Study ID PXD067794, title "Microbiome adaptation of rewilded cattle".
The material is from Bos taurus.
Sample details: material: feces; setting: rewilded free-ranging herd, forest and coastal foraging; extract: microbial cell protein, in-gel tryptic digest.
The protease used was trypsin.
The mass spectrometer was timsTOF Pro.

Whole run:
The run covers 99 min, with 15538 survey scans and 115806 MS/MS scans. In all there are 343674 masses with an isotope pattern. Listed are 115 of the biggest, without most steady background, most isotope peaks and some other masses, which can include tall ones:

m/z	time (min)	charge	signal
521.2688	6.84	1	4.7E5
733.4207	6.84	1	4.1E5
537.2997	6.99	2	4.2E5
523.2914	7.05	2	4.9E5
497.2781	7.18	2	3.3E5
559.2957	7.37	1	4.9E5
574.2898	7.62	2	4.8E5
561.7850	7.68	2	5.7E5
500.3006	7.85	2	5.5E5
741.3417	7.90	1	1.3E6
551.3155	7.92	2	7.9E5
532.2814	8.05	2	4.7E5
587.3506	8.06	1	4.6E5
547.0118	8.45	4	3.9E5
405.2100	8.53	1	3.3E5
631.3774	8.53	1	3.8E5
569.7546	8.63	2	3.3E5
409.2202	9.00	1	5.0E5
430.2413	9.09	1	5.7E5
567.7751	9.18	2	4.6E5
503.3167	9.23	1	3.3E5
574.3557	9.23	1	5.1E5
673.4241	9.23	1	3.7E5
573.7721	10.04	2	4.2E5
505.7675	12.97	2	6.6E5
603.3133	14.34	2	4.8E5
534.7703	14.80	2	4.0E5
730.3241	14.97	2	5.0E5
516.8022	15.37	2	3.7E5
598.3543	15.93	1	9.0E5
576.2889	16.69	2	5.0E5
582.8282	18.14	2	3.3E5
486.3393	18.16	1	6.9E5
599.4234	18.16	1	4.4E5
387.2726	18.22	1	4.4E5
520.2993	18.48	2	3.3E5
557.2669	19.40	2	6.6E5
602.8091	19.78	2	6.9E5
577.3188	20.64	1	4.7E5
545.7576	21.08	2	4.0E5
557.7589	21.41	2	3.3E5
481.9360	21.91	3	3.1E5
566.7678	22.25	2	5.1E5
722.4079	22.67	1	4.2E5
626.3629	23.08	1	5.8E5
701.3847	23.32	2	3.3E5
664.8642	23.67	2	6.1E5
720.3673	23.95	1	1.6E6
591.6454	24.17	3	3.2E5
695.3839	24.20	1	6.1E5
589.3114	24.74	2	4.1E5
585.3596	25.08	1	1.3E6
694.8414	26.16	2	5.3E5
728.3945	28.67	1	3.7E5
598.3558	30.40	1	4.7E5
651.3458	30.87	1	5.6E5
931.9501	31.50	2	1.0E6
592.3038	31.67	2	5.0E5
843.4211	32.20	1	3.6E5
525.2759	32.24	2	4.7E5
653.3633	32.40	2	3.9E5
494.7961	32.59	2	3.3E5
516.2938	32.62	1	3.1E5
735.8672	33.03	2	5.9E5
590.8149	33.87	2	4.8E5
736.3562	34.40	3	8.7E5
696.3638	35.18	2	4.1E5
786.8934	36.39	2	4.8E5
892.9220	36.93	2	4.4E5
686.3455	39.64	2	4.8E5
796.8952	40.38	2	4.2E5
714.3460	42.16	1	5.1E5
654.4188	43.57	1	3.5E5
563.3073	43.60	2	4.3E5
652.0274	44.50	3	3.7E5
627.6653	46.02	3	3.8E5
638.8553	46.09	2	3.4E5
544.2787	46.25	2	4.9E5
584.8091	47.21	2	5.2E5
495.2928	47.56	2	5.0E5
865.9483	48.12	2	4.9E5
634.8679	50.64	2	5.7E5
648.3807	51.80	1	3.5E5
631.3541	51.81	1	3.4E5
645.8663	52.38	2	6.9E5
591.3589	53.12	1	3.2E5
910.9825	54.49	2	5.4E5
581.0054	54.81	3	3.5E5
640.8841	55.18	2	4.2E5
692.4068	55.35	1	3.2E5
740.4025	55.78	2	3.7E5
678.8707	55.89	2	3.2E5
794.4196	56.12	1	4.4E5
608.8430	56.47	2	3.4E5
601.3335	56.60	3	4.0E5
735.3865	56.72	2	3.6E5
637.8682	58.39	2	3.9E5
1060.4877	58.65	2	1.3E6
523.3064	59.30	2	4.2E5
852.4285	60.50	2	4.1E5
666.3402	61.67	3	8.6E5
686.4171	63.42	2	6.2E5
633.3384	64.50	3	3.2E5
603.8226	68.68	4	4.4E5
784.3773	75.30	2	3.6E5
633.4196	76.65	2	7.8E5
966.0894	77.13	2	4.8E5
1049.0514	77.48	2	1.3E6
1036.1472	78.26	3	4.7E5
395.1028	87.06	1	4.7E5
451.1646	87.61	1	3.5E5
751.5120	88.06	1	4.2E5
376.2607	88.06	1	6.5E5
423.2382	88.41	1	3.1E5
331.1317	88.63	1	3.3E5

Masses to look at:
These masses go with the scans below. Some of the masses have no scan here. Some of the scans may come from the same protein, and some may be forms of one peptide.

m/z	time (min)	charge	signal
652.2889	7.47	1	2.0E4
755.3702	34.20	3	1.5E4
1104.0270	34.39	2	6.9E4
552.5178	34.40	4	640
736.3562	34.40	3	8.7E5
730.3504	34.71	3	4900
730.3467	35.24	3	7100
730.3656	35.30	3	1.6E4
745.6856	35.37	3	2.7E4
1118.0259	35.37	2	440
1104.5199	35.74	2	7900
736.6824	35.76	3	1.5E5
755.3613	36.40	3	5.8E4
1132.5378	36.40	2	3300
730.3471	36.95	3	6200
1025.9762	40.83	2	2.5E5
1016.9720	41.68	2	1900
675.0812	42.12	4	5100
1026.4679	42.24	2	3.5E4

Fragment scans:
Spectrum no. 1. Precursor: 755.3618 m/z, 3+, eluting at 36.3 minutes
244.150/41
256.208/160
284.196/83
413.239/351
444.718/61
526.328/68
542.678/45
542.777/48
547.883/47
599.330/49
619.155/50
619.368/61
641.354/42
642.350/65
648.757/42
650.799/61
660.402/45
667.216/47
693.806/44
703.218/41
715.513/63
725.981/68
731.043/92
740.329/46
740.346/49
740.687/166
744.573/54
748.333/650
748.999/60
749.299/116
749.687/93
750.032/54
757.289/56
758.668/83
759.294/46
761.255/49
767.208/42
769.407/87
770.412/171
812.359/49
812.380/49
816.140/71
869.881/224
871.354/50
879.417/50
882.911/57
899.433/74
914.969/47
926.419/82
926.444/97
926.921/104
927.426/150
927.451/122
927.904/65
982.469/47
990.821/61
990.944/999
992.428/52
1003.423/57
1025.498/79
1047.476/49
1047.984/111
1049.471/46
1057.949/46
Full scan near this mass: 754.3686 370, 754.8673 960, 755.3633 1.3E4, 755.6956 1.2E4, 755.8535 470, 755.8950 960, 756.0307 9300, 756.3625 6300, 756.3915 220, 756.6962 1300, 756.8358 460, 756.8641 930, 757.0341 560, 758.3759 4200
Ions assigned:
| m/z | ion |
|---|---|
| 244.150 | y4++ |
| 748.333 | y13++ |
| 812.359 | y14++ |
| 869.881 | y15++ |
| 926.419 | y16++ |
| 990.944 | y17++ |
| 1047.476 | y18++ |
| 284.196 | b2 |
| 413.239 | b3 |
| 526.328 | b4 |
| 641.354 | b5 |
| 769.407 | b6 |
| 749.687 | precursor-NH3+++ |
| 926.921 | y16++ M+1 |
| 927.426 | y16++ M+2 |
| 1047.984 | y18++ M+1 |
Suggested sequence: (cam)-LLELDQPPQDDEDPDSPKR (35%)
Protein: Cathelicidin-1 (CATHL1, P22226), if the peptide is right

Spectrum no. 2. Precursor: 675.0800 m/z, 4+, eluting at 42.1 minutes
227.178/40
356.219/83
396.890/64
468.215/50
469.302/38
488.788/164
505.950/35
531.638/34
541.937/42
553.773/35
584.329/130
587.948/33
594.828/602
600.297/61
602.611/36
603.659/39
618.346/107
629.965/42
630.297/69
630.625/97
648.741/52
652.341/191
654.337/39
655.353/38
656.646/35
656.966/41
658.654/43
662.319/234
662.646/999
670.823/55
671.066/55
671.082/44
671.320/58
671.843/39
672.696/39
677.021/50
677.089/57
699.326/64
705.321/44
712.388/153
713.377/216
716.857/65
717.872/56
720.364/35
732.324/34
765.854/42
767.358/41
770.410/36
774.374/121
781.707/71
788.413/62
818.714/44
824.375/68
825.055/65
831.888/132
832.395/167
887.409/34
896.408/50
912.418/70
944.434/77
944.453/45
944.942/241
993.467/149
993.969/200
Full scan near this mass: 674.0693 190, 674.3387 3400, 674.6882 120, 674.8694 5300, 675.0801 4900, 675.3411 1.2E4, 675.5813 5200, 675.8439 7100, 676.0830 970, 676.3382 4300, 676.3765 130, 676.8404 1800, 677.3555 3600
Ions assigned:
| m/z | ion |
|---|---|
| 488.788 | y8++ |
| 594.828 | y10++ |
| 396.890 | y10+++ |
| 652.341 | y11++ |
| 716.857 | y12++ |
| 774.374 | y13++ |
| 831.888 | y14++ |
| 896.408 | y15++ |
| 944.942 | y16++ |
| 630.297 | y16+++ |
| 993.467 | y17++ |
| 662.646 | y17+++ |
| 705.321 | y18+++ |
| 824.375 | y21+++ |
| 227.178 | b2 |
| 356.219 | b3 |
| 469.302 | b4 |
| 584.329 | b5 |
| 712.388 | b6 |
| 765.854 | y13-NH3++ |
| 887.409 | y15-H2O++ |
| 670.823 | precursor-NH3++++ |
| 832.395 | y14++ M+1 |
| 993.969 | y17++ M+1 |
Suggested sequence: LLELDQPPQ(deam)DDEDPDSPKRVSFR (98%)
Protein: Cathelicidin-1 (CATHL1, P22226)

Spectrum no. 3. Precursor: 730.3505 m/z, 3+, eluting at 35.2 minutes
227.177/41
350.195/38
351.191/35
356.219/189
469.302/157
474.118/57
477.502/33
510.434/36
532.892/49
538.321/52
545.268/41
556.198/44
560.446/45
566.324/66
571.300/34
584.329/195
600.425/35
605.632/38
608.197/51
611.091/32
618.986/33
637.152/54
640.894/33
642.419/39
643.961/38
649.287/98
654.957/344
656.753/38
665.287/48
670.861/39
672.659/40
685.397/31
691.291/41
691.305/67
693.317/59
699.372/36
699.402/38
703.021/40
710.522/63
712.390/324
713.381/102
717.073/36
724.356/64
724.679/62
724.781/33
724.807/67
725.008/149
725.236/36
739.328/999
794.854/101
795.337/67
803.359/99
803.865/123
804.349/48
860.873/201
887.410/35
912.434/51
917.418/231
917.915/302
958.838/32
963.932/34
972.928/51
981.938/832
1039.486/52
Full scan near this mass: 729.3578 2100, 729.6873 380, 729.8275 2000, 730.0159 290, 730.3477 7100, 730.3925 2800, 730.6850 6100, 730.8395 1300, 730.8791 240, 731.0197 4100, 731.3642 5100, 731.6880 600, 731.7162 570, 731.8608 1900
Ions assigned:
| m/z | ion |
|---|---|
| 699.372 | y6 |
| 350.195 | y6++ |
| 739.328 | y13++ |
| 803.359 | y14++ |
| 860.873 | y15++ |
| 917.418 | y16++ |
| 981.938 | y17++ |
| 654.957 | y17+++ |
| 227.177 | b2 |
| 356.219 | b3 |
| 469.302 | b4 |
| 584.329 | b5 |
| 712.390 | b6 |
| 794.854 | y14-NH3++ |
| 972.928 | y17-H2O++ |
| 566.324 | b5-H2O |
| 724.356 | precursor-H2O+++ |
| 724.679 | precursor-NH3+++ |
| 725.008 | precursor-NH3+++ M+1 |
| 803.865 | y14++ M+1 |
| 917.915 | y16++ M+1 |
Suggested sequence: LLELDQPPQDDE(-h2o)DPDSPKR (10%); alternatively LLELDQPPQD(-h2o)DEDPDSPKR (10%); alternatively LLELDQPPQDD(-h2o)EDPDSPKR (10%); alternatively LLELDQPPQDDED(-h2o)PDSPKR (10%)
Protein: Cathelicidin-1 (CATHL1, P22226), if the peptide is right

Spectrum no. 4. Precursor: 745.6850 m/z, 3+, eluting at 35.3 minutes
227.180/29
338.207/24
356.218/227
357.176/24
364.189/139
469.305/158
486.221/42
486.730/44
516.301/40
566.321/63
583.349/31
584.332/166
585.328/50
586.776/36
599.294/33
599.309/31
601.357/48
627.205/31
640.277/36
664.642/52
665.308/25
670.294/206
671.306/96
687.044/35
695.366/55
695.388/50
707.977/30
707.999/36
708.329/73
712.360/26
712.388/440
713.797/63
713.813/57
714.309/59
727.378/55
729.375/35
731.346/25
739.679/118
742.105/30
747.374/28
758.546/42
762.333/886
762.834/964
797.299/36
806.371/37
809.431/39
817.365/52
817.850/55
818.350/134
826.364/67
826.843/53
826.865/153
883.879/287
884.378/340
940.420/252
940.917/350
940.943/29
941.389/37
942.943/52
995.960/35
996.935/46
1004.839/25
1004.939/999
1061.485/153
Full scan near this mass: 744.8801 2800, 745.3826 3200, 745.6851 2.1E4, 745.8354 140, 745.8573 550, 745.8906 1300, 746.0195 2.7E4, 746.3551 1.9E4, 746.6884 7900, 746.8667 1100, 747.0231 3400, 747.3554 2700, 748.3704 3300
Against scan 2, this peptide measures about 462.26 Da lighter. Shared peaks include that scan's b3, b4, b5 and b6. Shifted by that mass, divided by the ion's charge: scan 2's y16++ to 713.813 (y12++ here), y17++ to 762.333 (y13++ here), y21+++ to 670.294 (y17+++ here).
Ions assigned:
| m/z | ion |
|---|---|
| 727.378 | y6 |
| 364.189 | y6++ |
| 486.221 | y8++ |
| 713.813 | y12++ |
| 762.333 | y13++ |
| 826.364 | y14++ |
| 883.879 | y15++ |
| 940.420 | y16++ |
| 1004.939 | y17++ |
| 670.294 | y17+++ |
| 1061.485 | y18++ |
| 356.218 | b3 |
| 469.305 | b4 |
| 584.332 | b5 |
| 712.388 | b6 |
| 809.431 | b7 |
| 817.365 | y14-H2O++ |
| 817.850 | y14-NH3++ |
| 338.207 | b3-H2O |
| 566.321 | b5-H2O |
| 695.366 | b6-NH3 |
| 739.679 | precursor-H2O+++ |
| 357.176 | internal LDQ |
| 714.309 | y12++ M+1 |
| 762.834 | y13++ M+1 |
| 884.378 | y15++ M+1 |
| 940.917 | y16++ M+1 |
Suggested sequence: LLELDQPPQDDEDPDS(fo)PKR (85%)
Protein: Cathelicidin-1 (CATHL1, P22226)

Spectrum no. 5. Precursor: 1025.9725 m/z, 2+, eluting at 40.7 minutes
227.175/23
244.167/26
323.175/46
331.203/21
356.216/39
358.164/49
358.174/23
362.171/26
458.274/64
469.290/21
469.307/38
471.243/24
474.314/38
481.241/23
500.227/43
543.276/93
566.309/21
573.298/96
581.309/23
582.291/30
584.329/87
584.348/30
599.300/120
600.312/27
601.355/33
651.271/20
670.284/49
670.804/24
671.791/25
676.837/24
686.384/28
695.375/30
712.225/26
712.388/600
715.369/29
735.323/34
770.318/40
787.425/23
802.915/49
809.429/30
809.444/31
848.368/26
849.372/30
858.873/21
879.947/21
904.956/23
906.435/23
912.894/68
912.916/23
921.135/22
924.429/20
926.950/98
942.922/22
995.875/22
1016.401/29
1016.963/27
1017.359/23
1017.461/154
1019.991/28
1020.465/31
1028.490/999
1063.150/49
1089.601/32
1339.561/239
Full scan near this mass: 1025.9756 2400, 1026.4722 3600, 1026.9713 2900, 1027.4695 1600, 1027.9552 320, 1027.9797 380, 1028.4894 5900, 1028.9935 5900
Compared with scan 4, this peptide measures about 184.10 Da lighter. Recurring here: scan 4's b3, b4, b5, b6 and b7. Shifted by that mass, divided by the ion's charge: scan 4's y6 to 543.276 (y5 here), y13++ to 670.284 (y12++ here), y16++ to 848.368 (y15++ here), y17++ to 912.894 (y16++ here).
Ions assigned:
| m/z | ion |
|---|---|
| 244.167 | y2 |
| 331.203 | y3 |
| 543.276 | y5 |
| 1339.561 | y12 |
| 670.284 | y12++ |
| 848.368 | y15++ |
| 912.894 | y16++ |
| 227.175 | b2 |
| 356.216 | b3 |
| 469.307 | b4 |
| 584.329 | b5 |
| 712.388 | b6 |
| 809.444 | b7 |
| 770.318 | y7-NH3 |
| 566.309 | b5-H2O |
| 1016.963 | precursor-H2O++ |
| 1017.461 | precursor-NH3++ |
| 358.164 | internal ELD |
| 471.243 | internal LELD |
Suggested sequence: LLELDQPPQDDEDPDSPK (99%)
Protein: Cathelicidin-1 (CATHL1, P22226)

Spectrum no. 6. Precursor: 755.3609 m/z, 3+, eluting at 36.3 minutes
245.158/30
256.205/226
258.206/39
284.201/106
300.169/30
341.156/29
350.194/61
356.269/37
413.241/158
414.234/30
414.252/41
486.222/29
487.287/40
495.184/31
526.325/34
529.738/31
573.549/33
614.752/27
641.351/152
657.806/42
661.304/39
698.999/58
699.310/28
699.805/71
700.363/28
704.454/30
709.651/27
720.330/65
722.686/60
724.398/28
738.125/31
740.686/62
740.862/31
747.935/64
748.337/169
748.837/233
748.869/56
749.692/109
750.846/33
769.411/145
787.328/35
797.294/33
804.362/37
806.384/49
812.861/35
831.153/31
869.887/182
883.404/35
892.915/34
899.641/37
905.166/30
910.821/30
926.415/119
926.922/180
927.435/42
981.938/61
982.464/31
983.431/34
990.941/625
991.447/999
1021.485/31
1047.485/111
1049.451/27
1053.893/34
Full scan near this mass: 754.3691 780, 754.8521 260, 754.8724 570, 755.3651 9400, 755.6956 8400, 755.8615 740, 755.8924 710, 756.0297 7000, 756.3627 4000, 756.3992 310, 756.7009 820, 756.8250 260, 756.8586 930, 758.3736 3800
Ions assigned:
| m/z | ion |
|---|---|
| 350.194 | y6++ |
| 529.738 | y9++ |
| 699.805 | y12++ |
| 748.337 | y13++ |
| 869.887 | y15++ |
| 926.415 | y16++ |
| 990.941 | y17++ |
| 1047.485 | y18++ |
| 284.201 | b2 |
| 413.241 | b3 |
| 526.325 | b4 |
| 641.351 | b5 |
| 769.411 | b6 |
| 981.938 | y17-H2O++ |
| 256.205 | a2 |
| 749.692 | precursor-NH3+++ |
| 486.222 | internal ELDQ |
| 748.837 | y13++ M+1 |
| 926.922 | y16++ M+1 |
| 991.447 | y17++ M+1 |
Suggested sequence: (cam)-LLELDQPPQDDEDPDSPKR (85%)
Protein: Cathelicidin-1 (CATHL1, P22226)

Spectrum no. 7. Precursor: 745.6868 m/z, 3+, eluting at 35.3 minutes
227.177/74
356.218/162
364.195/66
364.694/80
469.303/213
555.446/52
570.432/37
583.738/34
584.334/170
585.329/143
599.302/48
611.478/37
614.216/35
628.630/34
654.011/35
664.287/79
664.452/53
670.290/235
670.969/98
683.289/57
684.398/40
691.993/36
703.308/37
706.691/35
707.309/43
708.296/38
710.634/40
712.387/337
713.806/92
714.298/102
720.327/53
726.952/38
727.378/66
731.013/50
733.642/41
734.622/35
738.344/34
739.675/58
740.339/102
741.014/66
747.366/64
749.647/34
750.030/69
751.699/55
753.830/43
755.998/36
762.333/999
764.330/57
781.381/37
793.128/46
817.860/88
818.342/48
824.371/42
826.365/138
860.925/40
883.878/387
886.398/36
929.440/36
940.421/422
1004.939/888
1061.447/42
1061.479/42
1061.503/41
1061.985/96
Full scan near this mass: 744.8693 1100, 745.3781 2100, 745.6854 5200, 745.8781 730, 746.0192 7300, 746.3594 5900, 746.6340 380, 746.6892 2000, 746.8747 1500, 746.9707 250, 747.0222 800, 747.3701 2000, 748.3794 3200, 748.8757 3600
Ions assigned:
| m/z | ion |
|---|---|
| 727.378 | y6 |
| 364.195 | y6++ |
| 713.806 | y12++ |
| 762.333 | y13++ |
| 826.365 | y14++ |
| 883.878 | y15++ |
| 940.421 | y16++ |
| 1004.939 | y17++ |
| 1061.479 | y18++ |
| 227.177 | b2 |
| 356.218 | b3 |
| 469.303 | b4 |
| 584.334 | b5 |
| 712.387 | b6 |
| 753.830 | y13-NH3++ |
| 817.860 | y14-NH3++ |
| 684.398 | a6 |
| 739.675 | precursor-H2O+++ |
| 1061.985 | y18++ M+1 |
Suggested sequence: LLELDQPPQDDEDPDS(fo)PKR (35%)
Protein: Cathelicidin-1 (CATHL1, P22226), if the peptide is right

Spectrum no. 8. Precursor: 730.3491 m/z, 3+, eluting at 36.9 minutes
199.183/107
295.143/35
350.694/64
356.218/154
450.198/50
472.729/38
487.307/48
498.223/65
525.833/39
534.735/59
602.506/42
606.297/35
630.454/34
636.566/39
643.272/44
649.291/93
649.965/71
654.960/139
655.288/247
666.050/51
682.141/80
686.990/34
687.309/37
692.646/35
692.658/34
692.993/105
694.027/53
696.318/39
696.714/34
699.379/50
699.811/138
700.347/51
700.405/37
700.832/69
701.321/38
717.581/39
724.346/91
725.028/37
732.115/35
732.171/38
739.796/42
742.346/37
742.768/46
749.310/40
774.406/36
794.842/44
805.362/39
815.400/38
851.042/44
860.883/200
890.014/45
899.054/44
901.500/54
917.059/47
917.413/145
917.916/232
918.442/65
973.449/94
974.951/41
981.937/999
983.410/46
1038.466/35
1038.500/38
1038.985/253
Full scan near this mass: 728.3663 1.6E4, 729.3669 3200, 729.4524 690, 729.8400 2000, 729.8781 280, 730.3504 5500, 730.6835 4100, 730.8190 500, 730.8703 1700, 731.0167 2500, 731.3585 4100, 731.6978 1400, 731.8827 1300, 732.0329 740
Ions assigned:
| m/z | ion |
|---|---|
| 699.379 | y6 |
| 699.811 | y12++ |
| 860.883 | y15++ |
| 917.413 | y16++ |
| 981.937 | y17++ |
| 654.960 | y17+++ |
| 1038.466 | y18++ |
| 692.658 | y18+++ |
| 356.218 | b3 |
| 774.406 | b7-NH3 |
| 199.183 | a2 |
| 724.346 | precursor-H2O+++ |
| 917.916 | y16++ M+1 |
Suggested sequence: LLELD(-h2o)QPPQDDEDPDSPKR (35%)
Protein: Cathelicidin-1 (CATHL1, P22226), if the peptide is right

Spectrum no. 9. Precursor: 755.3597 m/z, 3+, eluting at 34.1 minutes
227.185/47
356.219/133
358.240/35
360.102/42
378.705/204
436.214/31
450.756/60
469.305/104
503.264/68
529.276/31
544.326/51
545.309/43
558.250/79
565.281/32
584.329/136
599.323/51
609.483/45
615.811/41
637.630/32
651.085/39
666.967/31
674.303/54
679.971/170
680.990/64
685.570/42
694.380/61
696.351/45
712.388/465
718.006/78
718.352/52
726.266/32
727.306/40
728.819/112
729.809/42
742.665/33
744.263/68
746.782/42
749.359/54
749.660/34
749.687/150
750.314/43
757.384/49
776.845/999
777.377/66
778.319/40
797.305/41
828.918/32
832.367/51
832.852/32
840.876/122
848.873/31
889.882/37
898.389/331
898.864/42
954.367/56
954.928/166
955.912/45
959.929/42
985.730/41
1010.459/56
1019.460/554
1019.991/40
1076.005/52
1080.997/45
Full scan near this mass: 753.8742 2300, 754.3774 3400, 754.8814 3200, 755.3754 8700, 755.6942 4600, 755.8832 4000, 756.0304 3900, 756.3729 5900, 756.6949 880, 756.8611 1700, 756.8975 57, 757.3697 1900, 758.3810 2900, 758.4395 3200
Compared with scan 4, the neutral mass is about 29.02 Da heavier. Shared peaks include that scan's b3, b4, b5 and b6. Shifted by that mass, divided by the ion's charge: scan 4's y6++ to 378.705, y13++ to 776.845, y14++ to 840.876, y15++ to 898.389, y16++ to 954.928.
Ions assigned:
| m/z | ion |
|---|---|
| 544.326 | y4 |
| 378.705 | y6++ |
| 436.214 | y7++ |
| 558.250 | y9++ |
| 776.845 | y13++ |
| 840.876 | y14++ |
| 898.389 | y15++ |
| 954.928 | y16++ |
| 1019.460 | y17++ |
| 679.971 | y17+++ |
| 1076.005 | y18++ |
| 356.219 | b3 |
| 469.305 | b4 |
| 584.329 | b5 |
| 712.388 | b6 |
| 832.367 | y14-NH3++ |
| 889.882 | y15-NH3++ |
| 1010.459 | y17-H2O++ |
| 694.380 | b6-H2O |
| 749.359 | precursor-H2O+++ |
| 749.687 | precursor-NH3+++ |
| 360.102 | internal DDE |
Suggested sequence: LLELDQPPQDDEDPDSPK(cam)R (65%)
Protein: Cathelicidin-1 (CATHL1, P22226), if the peptide is right

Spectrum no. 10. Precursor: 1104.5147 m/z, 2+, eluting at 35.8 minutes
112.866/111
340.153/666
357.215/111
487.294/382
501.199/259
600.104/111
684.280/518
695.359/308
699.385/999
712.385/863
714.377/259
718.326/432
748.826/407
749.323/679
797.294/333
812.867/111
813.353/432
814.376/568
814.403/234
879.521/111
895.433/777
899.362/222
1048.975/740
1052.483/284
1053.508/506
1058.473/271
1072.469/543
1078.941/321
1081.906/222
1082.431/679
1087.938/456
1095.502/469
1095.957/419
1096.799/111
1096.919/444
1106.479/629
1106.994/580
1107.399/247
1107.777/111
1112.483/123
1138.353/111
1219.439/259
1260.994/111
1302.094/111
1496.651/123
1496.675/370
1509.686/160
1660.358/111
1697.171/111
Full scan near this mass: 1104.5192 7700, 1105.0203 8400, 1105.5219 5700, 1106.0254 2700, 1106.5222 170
Compared with scan 4, the neutral mass is about 27.02 Da lighter. The peaks in common include scan 4's b6. Shifted by that mass, divided by the ion's charge: that scan's y13++ to 748.826, y14++ to 812.867.
Ions assigned:
| m/z | ion |
|---|---|
| 487.294 | y4 |
| 699.385 | y6 |
| 814.403 | y7 |
| 1058.473 | y9 |
| 1496.651 | y13 |
| 748.826 | y13++ |
| 812.867 | y14++ |
| 712.385 | b6 |
| 695.359 | b6-NH3 |
| 1095.502 | precursor-H2O++ |
| 749.323 | y13++ M+1 |
Suggested sequence: LLELDQPPQ(deam)DDEDPDSPKR (80%)
Protein: Cathelicidin-1 (CATHL1, P22226), if the peptide is right

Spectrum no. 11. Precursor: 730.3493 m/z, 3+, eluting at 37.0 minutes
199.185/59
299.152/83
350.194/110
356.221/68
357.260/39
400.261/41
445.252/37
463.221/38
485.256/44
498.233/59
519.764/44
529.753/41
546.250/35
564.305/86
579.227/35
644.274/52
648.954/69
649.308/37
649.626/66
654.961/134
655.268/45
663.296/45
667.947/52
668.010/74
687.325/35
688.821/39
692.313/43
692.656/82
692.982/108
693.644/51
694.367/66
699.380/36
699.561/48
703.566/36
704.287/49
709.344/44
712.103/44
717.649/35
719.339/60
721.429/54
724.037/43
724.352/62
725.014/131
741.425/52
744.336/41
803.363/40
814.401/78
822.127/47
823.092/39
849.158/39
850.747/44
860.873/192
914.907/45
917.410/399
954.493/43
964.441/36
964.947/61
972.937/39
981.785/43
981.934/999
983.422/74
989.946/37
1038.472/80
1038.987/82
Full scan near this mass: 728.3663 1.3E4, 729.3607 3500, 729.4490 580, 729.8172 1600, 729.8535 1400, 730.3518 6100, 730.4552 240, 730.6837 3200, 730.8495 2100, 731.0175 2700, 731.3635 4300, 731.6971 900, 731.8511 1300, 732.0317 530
Against scan 4, the neutral mass is about 46.01 Da lighter. Shared peaks include scan 4's b3. Moved by the same mass, divided by the ion's charge: that scan's y8++ to 463.221, y14++ to 803.363, y15++ to 860.873, y16++ to 917.410, y17++ to 981.934.
Ions assigned:
| m/z | ion |
|---|---|
| 400.261 | y3 |
| 699.380 | y6 |
| 350.194 | y6++ |
| 814.401 | y7 |
| 463.221 | y8++ |
| 803.363 | y14++ |
| 860.873 | y15++ |
| 917.410 | y16++ |
| 981.934 | y17++ |
| 654.961 | y17+++ |
| 1038.472 | y18++ |
| 692.656 | y18+++ |
| 356.221 | b3 |
| 972.937 | y17-H2O++ |
| 694.367 | b6-H2O |
| 724.352 | precursor-H2O+++ |
Suggested sequence: LLELDQPPQDDE(-h2o)DPDSPKR (70%); alternatively LLELDQPPQD(-h2o)DEDPDSPKR (5%); alternatively LLELDQPPQDD(-h2o)EDPDSPKR (5%)
Protein: Cathelicidin-1 (CATHL1, P22226)

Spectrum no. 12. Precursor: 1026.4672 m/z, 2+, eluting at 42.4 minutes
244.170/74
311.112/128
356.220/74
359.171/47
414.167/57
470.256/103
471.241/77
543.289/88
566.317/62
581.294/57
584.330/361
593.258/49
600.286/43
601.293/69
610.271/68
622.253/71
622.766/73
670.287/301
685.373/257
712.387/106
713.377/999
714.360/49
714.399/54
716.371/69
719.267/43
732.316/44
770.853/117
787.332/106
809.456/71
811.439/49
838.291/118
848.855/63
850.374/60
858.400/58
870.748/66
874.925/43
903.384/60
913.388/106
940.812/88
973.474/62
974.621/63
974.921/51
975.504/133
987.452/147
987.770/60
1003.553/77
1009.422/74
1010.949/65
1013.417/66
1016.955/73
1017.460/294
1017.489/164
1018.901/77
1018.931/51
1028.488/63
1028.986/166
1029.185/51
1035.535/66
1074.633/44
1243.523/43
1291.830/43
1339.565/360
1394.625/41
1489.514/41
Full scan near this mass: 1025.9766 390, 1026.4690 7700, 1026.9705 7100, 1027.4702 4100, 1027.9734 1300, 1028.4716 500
Relative to scan 5, the neutral mass is about 0.99 Da heavier. Recurring here: that scan's b3, b5, y2, y12 and y12++. Moved by the same mass, divided by the ion's charge: scan 5's b6 to 713.377, y15++ to 848.855, y16++ to 913.388.
Ions assigned:
| m/z | ion |
|---|---|
| 244.170 | y2 |
| 787.332 | y7 |
| 1339.565 | y12 |
| 670.287 | y12++ |
| 848.855 | y15++ |
| 913.388 | y16++ |
| 356.220 | b3 |
| 584.330 | b5 |
| 713.377 | b6 |
| 1035.535 | b9 |
| 1394.625 | b12 |
| 566.317 | b5-H2O |
| 685.373 | a6 |
| 1017.460 | precursor-H2O++ |
Suggested sequence: LLELDQ(deam)PPQDDEDPDSPK (55%)
Protein: Cathelicidin-1 (CATHL1, P22226), if the peptide is right

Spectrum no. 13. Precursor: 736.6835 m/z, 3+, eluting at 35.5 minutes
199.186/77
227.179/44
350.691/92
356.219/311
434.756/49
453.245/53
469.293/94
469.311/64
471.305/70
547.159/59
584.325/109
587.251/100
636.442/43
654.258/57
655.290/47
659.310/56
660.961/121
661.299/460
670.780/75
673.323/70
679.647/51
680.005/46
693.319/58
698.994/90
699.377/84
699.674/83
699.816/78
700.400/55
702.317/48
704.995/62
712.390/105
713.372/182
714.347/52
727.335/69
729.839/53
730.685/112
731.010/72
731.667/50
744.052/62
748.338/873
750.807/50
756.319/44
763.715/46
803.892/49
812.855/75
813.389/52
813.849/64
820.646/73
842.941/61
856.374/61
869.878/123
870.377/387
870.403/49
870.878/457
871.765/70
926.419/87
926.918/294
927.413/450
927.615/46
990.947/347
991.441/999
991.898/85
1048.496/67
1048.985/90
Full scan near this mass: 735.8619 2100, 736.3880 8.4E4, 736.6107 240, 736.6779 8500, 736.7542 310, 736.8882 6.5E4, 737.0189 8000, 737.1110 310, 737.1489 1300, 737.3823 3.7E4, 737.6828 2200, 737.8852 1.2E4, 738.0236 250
Against scan 2, this peptide measures about 489.26 Da lighter. Shared peaks include that scan's b2, b3, b4 and b5. Moved by the same mass, divided by the ion's charge: scan 2's y14++ to 587.251 (y10++ here).
Ions assigned:
| m/z | ion |
|---|---|
| 699.377 | y6 |
| 587.251 | y10++ |
| 699.816 | y12++ |
| 748.338 | y13++ |
| 812.855 | y14++ |
| 870.377 | y15++ |
| 926.918 | y16++ |
| 991.441 | y17++ |
| 227.179 | b2 |
| 356.219 | b3 |
| 469.293 | b4 |
| 584.325 | b5 |
| 713.372 | b6 |
| 926.419 | y8-NH3 |
| 730.685 | precursor-H2O+++ |
| 731.010 | precursor-NH3+++ |
| 870.878 | y15++ M+1 |
| 927.413 | y16++ M+1 |
Suggested sequence: LLELDQ(deam)PPQDDEDPDSPKR (85%)
Protein: Cathelicidin-1 (CATHL1, P22226)

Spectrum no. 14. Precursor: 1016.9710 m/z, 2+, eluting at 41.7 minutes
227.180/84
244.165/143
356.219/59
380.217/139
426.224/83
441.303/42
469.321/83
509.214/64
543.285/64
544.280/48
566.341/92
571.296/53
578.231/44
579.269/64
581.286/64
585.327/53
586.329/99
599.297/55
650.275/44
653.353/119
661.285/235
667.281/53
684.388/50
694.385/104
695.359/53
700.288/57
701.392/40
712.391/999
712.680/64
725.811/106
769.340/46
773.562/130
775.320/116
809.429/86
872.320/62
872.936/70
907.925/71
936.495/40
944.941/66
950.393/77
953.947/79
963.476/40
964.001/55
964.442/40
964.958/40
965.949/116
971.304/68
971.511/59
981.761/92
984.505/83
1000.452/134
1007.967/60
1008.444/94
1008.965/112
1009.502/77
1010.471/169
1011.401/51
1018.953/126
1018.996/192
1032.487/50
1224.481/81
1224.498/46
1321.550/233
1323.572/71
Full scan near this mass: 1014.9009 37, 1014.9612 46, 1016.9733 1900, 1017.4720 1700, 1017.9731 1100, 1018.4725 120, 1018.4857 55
Ions assigned:
| m/z | ion |
|---|---|
| 244.165 | y2 |
| 543.285 | y5 |
| 769.340 | y7 |
| 1224.498 | y11 |
| 1321.550 | y12 |
| 661.285 | y12++ |
| 356.219 | b3 |
| 712.391 | b6 |
| 809.429 | b7 |
| 694.385 | b6-H2O |
| 695.359 | b6-NH3 |
| 1007.967 | precursor-H2O++ |
| 1008.444 | precursor-NH3++ |
Suggested sequence: LLELDQPPQDDE(-h2o)DPDSPK (15%); alternatively LLELDQPPQDDED(-h2o)PDSPK (15%)
Protein: Cathelicidin-1 (CATHL1, P22226), if the peptide is right

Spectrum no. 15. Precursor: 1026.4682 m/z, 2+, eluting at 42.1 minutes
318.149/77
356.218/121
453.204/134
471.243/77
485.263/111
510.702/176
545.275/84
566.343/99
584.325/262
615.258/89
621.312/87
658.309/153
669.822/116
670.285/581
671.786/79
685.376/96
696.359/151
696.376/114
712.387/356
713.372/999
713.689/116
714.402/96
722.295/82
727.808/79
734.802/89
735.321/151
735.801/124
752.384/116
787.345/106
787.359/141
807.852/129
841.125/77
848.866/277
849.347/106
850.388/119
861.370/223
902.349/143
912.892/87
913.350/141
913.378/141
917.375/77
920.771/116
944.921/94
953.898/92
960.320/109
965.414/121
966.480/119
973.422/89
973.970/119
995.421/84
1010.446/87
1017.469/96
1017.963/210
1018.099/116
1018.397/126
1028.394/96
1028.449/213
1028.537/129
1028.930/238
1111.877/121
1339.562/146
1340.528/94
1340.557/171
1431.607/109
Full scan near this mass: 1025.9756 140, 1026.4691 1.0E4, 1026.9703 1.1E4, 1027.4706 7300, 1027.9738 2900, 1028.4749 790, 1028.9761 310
Against scan 5, this peptide measures about 0.99 Da heavier. Shared peaks include that scan's b3, b5, y12 and y12++. Shifted by that mass, divided by the ion's charge: scan 5's b6 to 713.372, y15++ to 848.866, y16++ to 913.378.
Ions assigned:
| m/z | ion |
|---|---|
| 658.309 | y6 |
| 787.345 | y7 |
| 1339.562 | y12 |
| 670.285 | y12++ |
| 734.802 | y13++ |
| 848.866 | y15++ |
| 913.378 | y16++ |
| 356.218 | b3 |
| 584.325 | b5 |
| 713.372 | b6 |
| 685.376 | a6 |
| 1017.469 | precursor-H2O++ |
| 1017.963 | precursor-NH3++ |
| 471.243 | internal LELD |
| 1340.557 | y12 M+1 |
Suggested sequence: LLELDQ(deam)PPQDDEDPDSPK (70%)
Protein: Cathelicidin-1 (CATHL1, P22226), if the peptide is right

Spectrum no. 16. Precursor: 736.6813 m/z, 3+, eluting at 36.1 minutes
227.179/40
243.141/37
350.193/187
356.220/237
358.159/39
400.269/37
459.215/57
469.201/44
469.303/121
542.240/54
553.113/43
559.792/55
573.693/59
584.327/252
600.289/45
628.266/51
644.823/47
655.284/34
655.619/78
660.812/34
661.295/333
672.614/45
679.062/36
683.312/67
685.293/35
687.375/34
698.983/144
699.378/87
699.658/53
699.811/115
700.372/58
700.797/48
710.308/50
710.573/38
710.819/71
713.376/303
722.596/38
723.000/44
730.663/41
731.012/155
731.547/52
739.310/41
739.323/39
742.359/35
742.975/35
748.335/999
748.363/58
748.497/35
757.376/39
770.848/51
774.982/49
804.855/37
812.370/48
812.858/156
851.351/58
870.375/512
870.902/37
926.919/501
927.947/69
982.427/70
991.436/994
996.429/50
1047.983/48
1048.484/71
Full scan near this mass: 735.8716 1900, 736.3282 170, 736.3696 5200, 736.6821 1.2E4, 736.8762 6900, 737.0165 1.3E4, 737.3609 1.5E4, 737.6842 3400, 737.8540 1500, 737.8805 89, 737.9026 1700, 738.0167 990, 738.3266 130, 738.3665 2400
The same precursor as scan 13. Recurring here: scan 13's b6, y6, y12++, y13++, y14++, y15++, y16++ and y17++.
Ions assigned:
| m/z | ion |
|---|---|
| 400.269 | y3 |
| 699.378 | y6 |
| 350.193 | y6++ |
| 699.811 | y12++ |
| 748.335 | y13++ |
| 812.858 | y14++ |
| 870.375 | y15++ |
| 926.919 | y16++ |
| 991.436 | y17++ |
| 661.295 | y17+++ |
| 1047.983 | y18++ |
| 698.983 | y18+++ |
| 227.179 | b2 |
| 356.220 | b3 |
| 469.303 | b4 |
| 584.327 | b5 |
| 713.376 | b6 |
| 739.323 | y13-H2O++ |
| 982.427 | y17-H2O++ |
| 731.012 | precursor-NH3+++ |
| 358.159 | internal ELD |
| 1048.484 | y18++ M+1 |
Suggested sequence: LLELDQ(deam)PPQDDEDPDSPKR (99%)
Protein: Cathelicidin-1 (CATHL1, P22226)

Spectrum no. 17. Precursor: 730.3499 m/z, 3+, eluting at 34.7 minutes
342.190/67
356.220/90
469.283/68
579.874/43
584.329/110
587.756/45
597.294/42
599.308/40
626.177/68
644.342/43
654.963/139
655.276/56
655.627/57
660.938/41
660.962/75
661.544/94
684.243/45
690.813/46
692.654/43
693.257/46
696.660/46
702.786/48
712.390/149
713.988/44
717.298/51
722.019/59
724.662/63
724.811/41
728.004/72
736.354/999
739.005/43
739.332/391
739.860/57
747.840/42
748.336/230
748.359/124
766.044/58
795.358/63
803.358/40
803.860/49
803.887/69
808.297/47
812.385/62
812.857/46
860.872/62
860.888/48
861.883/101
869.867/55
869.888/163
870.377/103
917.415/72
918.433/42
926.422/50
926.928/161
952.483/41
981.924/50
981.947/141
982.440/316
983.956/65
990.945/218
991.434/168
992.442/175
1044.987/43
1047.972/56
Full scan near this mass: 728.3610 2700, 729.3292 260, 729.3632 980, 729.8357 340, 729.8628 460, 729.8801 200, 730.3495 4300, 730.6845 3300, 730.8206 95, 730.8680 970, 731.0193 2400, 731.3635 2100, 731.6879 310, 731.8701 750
Ions assigned:
| m/z | ion |
|---|---|
| 469.283 | y4 |
| 690.813 | y12++ |
| 739.332 | y13++ |
| 803.358 | y14++ |
| 860.872 | y15++ |
| 917.415 | y16++ |
| 981.947 | y17++ |
| 654.963 | y17+++ |
| 692.654 | y18+++ |
| 356.220 | b3 |
| 584.329 | b5 |
| 712.390 | b6 |
| 724.662 | precursor-NH3+++ |
| 803.860 | y14++ M+1 |
| 982.440 | y17++ M+1 |
Suggested sequence: LLELDQPPQDDEDPDS(-h2o)PKR (15%); alternatively LLELDQPPQD(-h2o)DEDPDSPKR (5%); alternatively LLELDQPPQDD(-h2o)EDPDSPKR (5%)
Protein: Cathelicidin-1 (CATHL1, P22226), if the peptide is right

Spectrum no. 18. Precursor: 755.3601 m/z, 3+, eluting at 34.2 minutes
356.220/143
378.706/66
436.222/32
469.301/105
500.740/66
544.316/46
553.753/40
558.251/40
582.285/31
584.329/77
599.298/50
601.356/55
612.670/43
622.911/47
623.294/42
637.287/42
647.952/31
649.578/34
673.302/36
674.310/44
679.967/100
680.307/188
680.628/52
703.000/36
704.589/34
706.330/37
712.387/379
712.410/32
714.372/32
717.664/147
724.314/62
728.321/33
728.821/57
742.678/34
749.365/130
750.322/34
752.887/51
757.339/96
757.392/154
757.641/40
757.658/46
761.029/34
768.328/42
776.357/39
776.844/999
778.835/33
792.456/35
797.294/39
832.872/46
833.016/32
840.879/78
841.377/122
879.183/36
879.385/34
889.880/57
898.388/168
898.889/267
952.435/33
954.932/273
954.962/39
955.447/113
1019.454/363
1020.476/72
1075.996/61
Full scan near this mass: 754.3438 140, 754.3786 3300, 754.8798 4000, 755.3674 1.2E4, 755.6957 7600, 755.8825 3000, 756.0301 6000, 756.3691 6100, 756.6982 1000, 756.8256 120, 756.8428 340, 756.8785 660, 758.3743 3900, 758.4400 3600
Against scan 4, this peptide measures about 29.03 Da heavier. The peaks in common include that scan's b3, b4, b5 and b6. Shifted by that mass, divided by the ion's charge: scan 4's y6++ to 378.706, y8++ to 500.740, y12++ to 728.321, y13++ to 776.844, y14++ to 840.879.
Ions assigned:
| m/z | ion |
|---|---|
| 544.316 | y4 |
| 378.706 | y6++ |
| 436.222 | y7++ |
| 500.740 | y8++ |
| 558.251 | y9++ |
| 728.321 | y12++ |
| 776.844 | y13++ |
| 840.879 | y14++ |
| 898.388 | y15++ |
| 954.932 | y16++ |
| 1019.454 | y17++ |
| 679.967 | y17+++ |
| 1075.996 | y18++ |
| 717.664 | y18+++ |
| 356.220 | b3 |
| 469.301 | b4 |
| 584.329 | b5 |
| 712.387 | b6 |
| 768.328 | y13-NH3++ |
| 889.880 | y15-NH3++ |
| 749.365 | precursor-H2O+++ |
| 582.285 | internal PDSPK(cam) |
| 680.307 | y17+++ M+1 |
| 728.821 | y12++ M+1 |
| 841.377 | y14++ M+1 |
| 898.889 | y15++ M+1 |
Suggested sequence: LLELDQPPQDDEDPDSPK(cam)R (70%)
Protein: Cathelicidin-1 (CATHL1, P22226), if the peptide is right

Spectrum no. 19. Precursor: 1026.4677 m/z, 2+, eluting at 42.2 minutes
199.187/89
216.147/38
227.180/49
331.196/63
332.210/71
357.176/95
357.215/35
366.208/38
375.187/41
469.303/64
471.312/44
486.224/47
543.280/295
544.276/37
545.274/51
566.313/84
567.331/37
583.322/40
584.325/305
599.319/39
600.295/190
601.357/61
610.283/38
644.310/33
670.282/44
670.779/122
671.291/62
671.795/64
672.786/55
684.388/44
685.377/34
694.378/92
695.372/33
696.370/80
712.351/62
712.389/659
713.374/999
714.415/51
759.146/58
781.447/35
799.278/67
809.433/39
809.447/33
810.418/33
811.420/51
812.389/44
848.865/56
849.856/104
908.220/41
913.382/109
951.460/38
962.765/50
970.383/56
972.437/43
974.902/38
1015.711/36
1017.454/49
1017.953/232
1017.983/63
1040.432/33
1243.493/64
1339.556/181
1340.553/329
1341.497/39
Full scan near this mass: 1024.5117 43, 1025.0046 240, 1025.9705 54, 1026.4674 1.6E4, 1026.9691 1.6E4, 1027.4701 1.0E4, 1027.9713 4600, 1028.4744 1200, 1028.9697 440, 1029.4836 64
Compared with scan 5, this peptide measures about 0.99 Da heavier. Shared peaks include that scan's b4, b5, b6, b7, y3 and y5. Shifted by that mass, divided by the ion's charge: that scan's y12 to 1340.553, y12++ to 670.779, y15++ to 848.865, y16++ to 913.382.
Ions assigned:
| m/z | ion |
|---|---|
| 331.196 | y3 |
| 543.280 | y5 |
| 1243.493 | y11 |
| 1340.553 | y12 |
| 670.779 | y12++ |
| 848.865 | y15++ |
| 913.382 | y16++ |
| 469.303 | b4 |
| 584.325 | b5 |
| 712.389 | b6 |
| 809.447 | b7 |
| 566.313 | b5-H2O |
| 694.378 | b6-H2O |
| 695.372 | b6-NH3 |
| 781.447 | a7 |
| 1017.454 | precursor-H2O++ |
| 1017.953 | precursor-NH3++ |
| 357.176 | internal LDQ |
| 486.224 | internal ELDQ |
Suggested sequence: LLELDQPPQ(deam)DDEDPDSPK (80%)
Protein: Cathelicidin-1 (CATHL1, P22226), if the peptide is right

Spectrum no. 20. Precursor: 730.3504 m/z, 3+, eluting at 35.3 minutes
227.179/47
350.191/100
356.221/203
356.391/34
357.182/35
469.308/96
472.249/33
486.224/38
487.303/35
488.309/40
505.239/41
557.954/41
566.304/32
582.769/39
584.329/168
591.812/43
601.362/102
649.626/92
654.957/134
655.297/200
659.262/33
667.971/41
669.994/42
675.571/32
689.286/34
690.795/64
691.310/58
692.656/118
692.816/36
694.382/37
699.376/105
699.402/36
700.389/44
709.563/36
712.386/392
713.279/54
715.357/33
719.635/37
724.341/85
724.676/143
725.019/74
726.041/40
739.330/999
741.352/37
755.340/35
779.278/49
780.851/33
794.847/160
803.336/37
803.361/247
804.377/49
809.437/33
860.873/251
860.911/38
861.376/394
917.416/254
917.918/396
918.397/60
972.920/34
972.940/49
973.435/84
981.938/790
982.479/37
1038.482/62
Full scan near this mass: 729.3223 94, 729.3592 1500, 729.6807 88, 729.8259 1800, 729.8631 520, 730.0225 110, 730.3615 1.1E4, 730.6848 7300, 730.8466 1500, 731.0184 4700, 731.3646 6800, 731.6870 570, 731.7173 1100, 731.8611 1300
Ions assigned:
| m/z | ion |
|---|---|
| 487.303 | y4 |
| 699.376 | y6 |
| 350.191 | y6++ |
| 690.795 | y12++ |
| 739.330 | y13++ |
| 803.361 | y14++ |
| 860.873 | y15++ |
| 917.416 | y16++ |
| 981.938 | y17++ |
| 654.957 | y17+++ |
| 1038.482 | y18++ |
| 692.656 | y18+++ |
| 227.179 | b2 |
| 356.221 | b3 |
| 469.308 | b4 |
| 584.329 | b5 |
| 712.386 | b6 |
| 809.437 | b7 |
| 794.847 | y14-NH3++ |
| 972.940 | y17-H2O++ |
| 973.435 | y17-NH3++ |
| 694.382 | b6-H2O |
| 724.341 | precursor-H2O+++ |
| 724.676 | precursor-NH3+++ |
| 655.297 | y17+++ M+1 |
| 861.376 | y15++ M+1 |
| 917.918 | y16++ M+1 |
Suggested sequence: LLELDQPPQDDE(-h2o)DPDSPKR (25%); alternatively LLELDQPPQD(-h2o)DEDPDSPKR (20%); alternatively LLELDQPPQDD(-h2o)EDPDSPKR (20%); alternatively LLELDQPPQDDED(-h2o)PDSPKR (20%)
Protein: Cathelicidin-1 (CATHL1, P22226)

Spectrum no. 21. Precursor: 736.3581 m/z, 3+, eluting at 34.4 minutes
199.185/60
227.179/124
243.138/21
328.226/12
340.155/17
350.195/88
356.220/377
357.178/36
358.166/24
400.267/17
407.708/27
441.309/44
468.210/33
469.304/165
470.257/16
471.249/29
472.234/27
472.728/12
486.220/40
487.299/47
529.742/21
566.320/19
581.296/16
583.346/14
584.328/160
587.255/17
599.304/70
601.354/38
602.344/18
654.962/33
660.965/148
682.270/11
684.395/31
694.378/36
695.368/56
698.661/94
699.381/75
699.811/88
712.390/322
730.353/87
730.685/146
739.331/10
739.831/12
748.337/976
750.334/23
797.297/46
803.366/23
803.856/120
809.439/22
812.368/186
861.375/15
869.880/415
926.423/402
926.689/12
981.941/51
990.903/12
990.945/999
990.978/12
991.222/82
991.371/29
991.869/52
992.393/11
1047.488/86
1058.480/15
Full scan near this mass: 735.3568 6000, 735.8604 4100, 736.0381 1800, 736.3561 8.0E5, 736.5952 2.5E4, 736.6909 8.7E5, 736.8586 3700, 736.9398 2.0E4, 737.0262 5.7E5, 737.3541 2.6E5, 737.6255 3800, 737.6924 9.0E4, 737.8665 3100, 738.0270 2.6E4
Compared with scan 16, the neutral mass is about 0.97 Da lighter. Recurring here: scan 16's b3, b4, b5, y3, y6, y6++, y12++ and y13++. Shifted by that mass, divided by the ion's charge: scan 16's b6 to 712.390, y14++ to 812.368, y15++ to 869.880, y16++ to 926.423, y17++ to 990.945.
Ions assigned:
| m/z | ion |
|---|---|
| 400.267 | y3 |
| 487.299 | y4 |
| 699.381 | y6 |
| 350.195 | y6++ |
| 407.708 | y7++ |
| 472.234 | y8++ |
| 1058.480 | y9 |
| 529.742 | y9++ |
| 587.255 | y10++ |
| 699.811 | y12++ |
| 748.337 | y13++ |
| 812.368 | y14++ |
| 869.880 | y15++ |
| 926.423 | y16++ |
| 990.945 | y17++ |
| 660.965 | y17+++ |
| 1047.488 | y18++ |
| 698.661 | y18+++ |
| 227.179 | b2 |
| 356.220 | b3 |
| 469.304 | b4 |
| 584.328 | b5 |
| 712.390 | b6 |
| 809.439 | b7 |
| 739.331 | y13-H2O++ |
| 739.831 | y13-NH3++ |
| 803.366 | y14-H2O++ |
| 803.856 | y14-NH3++ |
| 861.375 | y15-NH3++ |
| 981.941 | y17-H2O++ |
| 566.320 | b5-H2O |
| 694.378 | b6-H2O |
| 695.368 | b6-NH3 |
| 328.226 | a3 |
| 441.309 | a4 |
| 684.395 | a6 |
| 730.353 | precursor-H2O+++ |
| 730.685 | precursor-NH3+++ |
| 357.178 | internal LDQ |
| 471.249 | internal LELD |
| 486.220 | internal ELDQ |
| 682.270 | internal PPQDDE |
Suggested sequence: LLELDQPPQDDEDPDSPKR (99%)
Protein: Cathelicidin-1 (CATHL1, P22226)

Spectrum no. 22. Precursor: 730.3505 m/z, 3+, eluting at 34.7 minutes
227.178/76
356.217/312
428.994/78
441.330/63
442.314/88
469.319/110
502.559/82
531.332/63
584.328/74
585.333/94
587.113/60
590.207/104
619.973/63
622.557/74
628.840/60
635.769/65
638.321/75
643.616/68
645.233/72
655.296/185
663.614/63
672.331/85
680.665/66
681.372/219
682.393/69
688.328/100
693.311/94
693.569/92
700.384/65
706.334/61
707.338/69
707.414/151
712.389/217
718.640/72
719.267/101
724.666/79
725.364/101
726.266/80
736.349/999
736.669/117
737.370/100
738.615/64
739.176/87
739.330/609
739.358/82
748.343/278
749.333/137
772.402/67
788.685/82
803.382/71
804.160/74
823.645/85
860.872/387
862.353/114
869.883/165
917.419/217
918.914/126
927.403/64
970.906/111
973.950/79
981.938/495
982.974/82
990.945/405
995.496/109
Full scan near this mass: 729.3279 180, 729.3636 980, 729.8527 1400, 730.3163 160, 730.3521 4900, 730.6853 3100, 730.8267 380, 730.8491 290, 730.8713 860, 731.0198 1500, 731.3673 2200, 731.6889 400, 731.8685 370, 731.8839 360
Ions assigned:
| m/z | ion |
|---|---|
| 681.372 | y6 |
| 739.330 | y13++ |
| 860.872 | y15++ |
| 917.419 | y16++ |
| 981.938 | y17++ |
| 227.178 | b2 |
| 356.217 | b3 |
| 584.328 | b5 |
| 712.389 | b6 |
| 724.666 | precursor-NH3+++ |
Suggested sequence: LLELDQPPQDDEDPD(-h2o)SPKR (20%); alternatively LLELDQPPQDDEDPDS(-h2o)PKR (15%)
Protein: Cathelicidin-1 (CATHL1, P22226), if the peptide is right

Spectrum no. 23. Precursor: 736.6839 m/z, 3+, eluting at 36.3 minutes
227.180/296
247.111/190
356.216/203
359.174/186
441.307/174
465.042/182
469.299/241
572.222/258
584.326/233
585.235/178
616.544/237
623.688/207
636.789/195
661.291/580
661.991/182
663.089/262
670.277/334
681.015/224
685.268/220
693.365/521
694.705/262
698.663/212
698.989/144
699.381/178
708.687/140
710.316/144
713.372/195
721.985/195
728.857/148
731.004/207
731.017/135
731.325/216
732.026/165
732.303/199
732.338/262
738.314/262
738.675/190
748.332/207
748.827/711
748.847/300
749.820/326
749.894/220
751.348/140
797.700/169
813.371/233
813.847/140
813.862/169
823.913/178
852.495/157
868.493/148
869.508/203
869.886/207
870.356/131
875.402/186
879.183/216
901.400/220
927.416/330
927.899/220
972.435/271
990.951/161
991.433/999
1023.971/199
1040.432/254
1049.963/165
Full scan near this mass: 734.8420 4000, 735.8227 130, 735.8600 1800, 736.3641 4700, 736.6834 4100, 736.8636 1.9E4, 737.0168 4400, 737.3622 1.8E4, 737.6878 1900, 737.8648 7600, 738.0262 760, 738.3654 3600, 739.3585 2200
Ions assigned:
| m/z | ion |
|---|---|
| 699.381 | y6 |
| 748.332 | y13++ |
| 870.356 | y15++ |
| 991.433 | y17++ |
| 661.291 | y17+++ |
| 356.216 | b3 |
| 469.299 | b4 |
| 584.326 | b5 |
| 713.372 | b6 |
| 441.307 | a4 |
| 731.004 | precursor-NH3+++ |
Suggested sequence: LLELDQ(deam)PPQDDEDPDSPKR (25%); alternatively LLELDQPPQ(deam)DDEDPDSPKR (20%)
Protein: Cathelicidin-1 (CATHL1, P22226), if the peptide is right

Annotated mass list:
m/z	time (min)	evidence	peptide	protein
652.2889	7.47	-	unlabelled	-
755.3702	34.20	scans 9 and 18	LLELDQPPQDDEDPDSPK(cam)R (uncertain)	CATHL1, if the peptide is right
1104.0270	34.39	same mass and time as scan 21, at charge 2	LLELDQPPQDDEDPDSPKR	CATHL1
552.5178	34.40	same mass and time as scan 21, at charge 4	LLELDQPPQDDEDPDSPKR	CATHL1
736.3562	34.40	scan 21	LLELDQPPQDDEDPDSPKR	CATHL1
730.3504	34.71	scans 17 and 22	LLELDQPPQDDEDPD(-h2o)SPKR (only a guess)	CATHL1, if the peptide is right
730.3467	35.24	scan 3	LLELDQPPQDDE(-h2o)DPDSPKR (only a guess)	CATHL1, if the peptide is right
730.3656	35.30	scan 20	LLELDQPPQDDE(-h2o)DPDSPKR (site uncertain)	CATHL1
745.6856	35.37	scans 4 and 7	LLELDQPPQDDEDPDS(fo)PKR	CATHL1
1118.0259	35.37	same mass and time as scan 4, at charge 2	LLELDQPPQDDEDPDS(fo)PKR	CATHL1
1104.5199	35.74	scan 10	LLELDQPPQ(deam)DDEDPDSPKR (uncertain)	CATHL1, if the peptide is right
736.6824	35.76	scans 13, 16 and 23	LLELDQ(deam)PPQDDEDPDSPKR	CATHL1
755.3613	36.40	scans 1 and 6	(cam)-LLELDQPPQDDEDPDSPKR	CATHL1
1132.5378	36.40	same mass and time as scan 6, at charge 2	(cam)-LLELDQPPQDDEDPDSPKR	CATHL1
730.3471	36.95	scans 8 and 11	LLELDQPPQDDE(-h2o)DPDSPKR (site uncertain)	CATHL1
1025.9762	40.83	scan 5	LLELDQPPQDDEDPDSPK	CATHL1
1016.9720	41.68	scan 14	LLELDQPPQDDE(-h2o)DPDSPK (only a guess)	CATHL1, if the peptide is right
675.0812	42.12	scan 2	LLELDQPPQ(deam)DDEDPDSPKRVSFR	CATHL1
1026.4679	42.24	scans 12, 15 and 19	LLELDQPPQ(deam)DDEDPDSPK (uncertain)	CATHL1, if the peptide is right

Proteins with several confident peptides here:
- Scans 2, 4, 5, 6, 11, 13, 16, 20 and 21: 3 peptides of Cathelicidin-1 (CATHL1, P22226). These scans cover residues 57-79 of its 155 residues. Scans 1, 3, 7, 8, 9, 10, 12, 14, 15, 17, 18, 19, 22 and 23 may belong here too.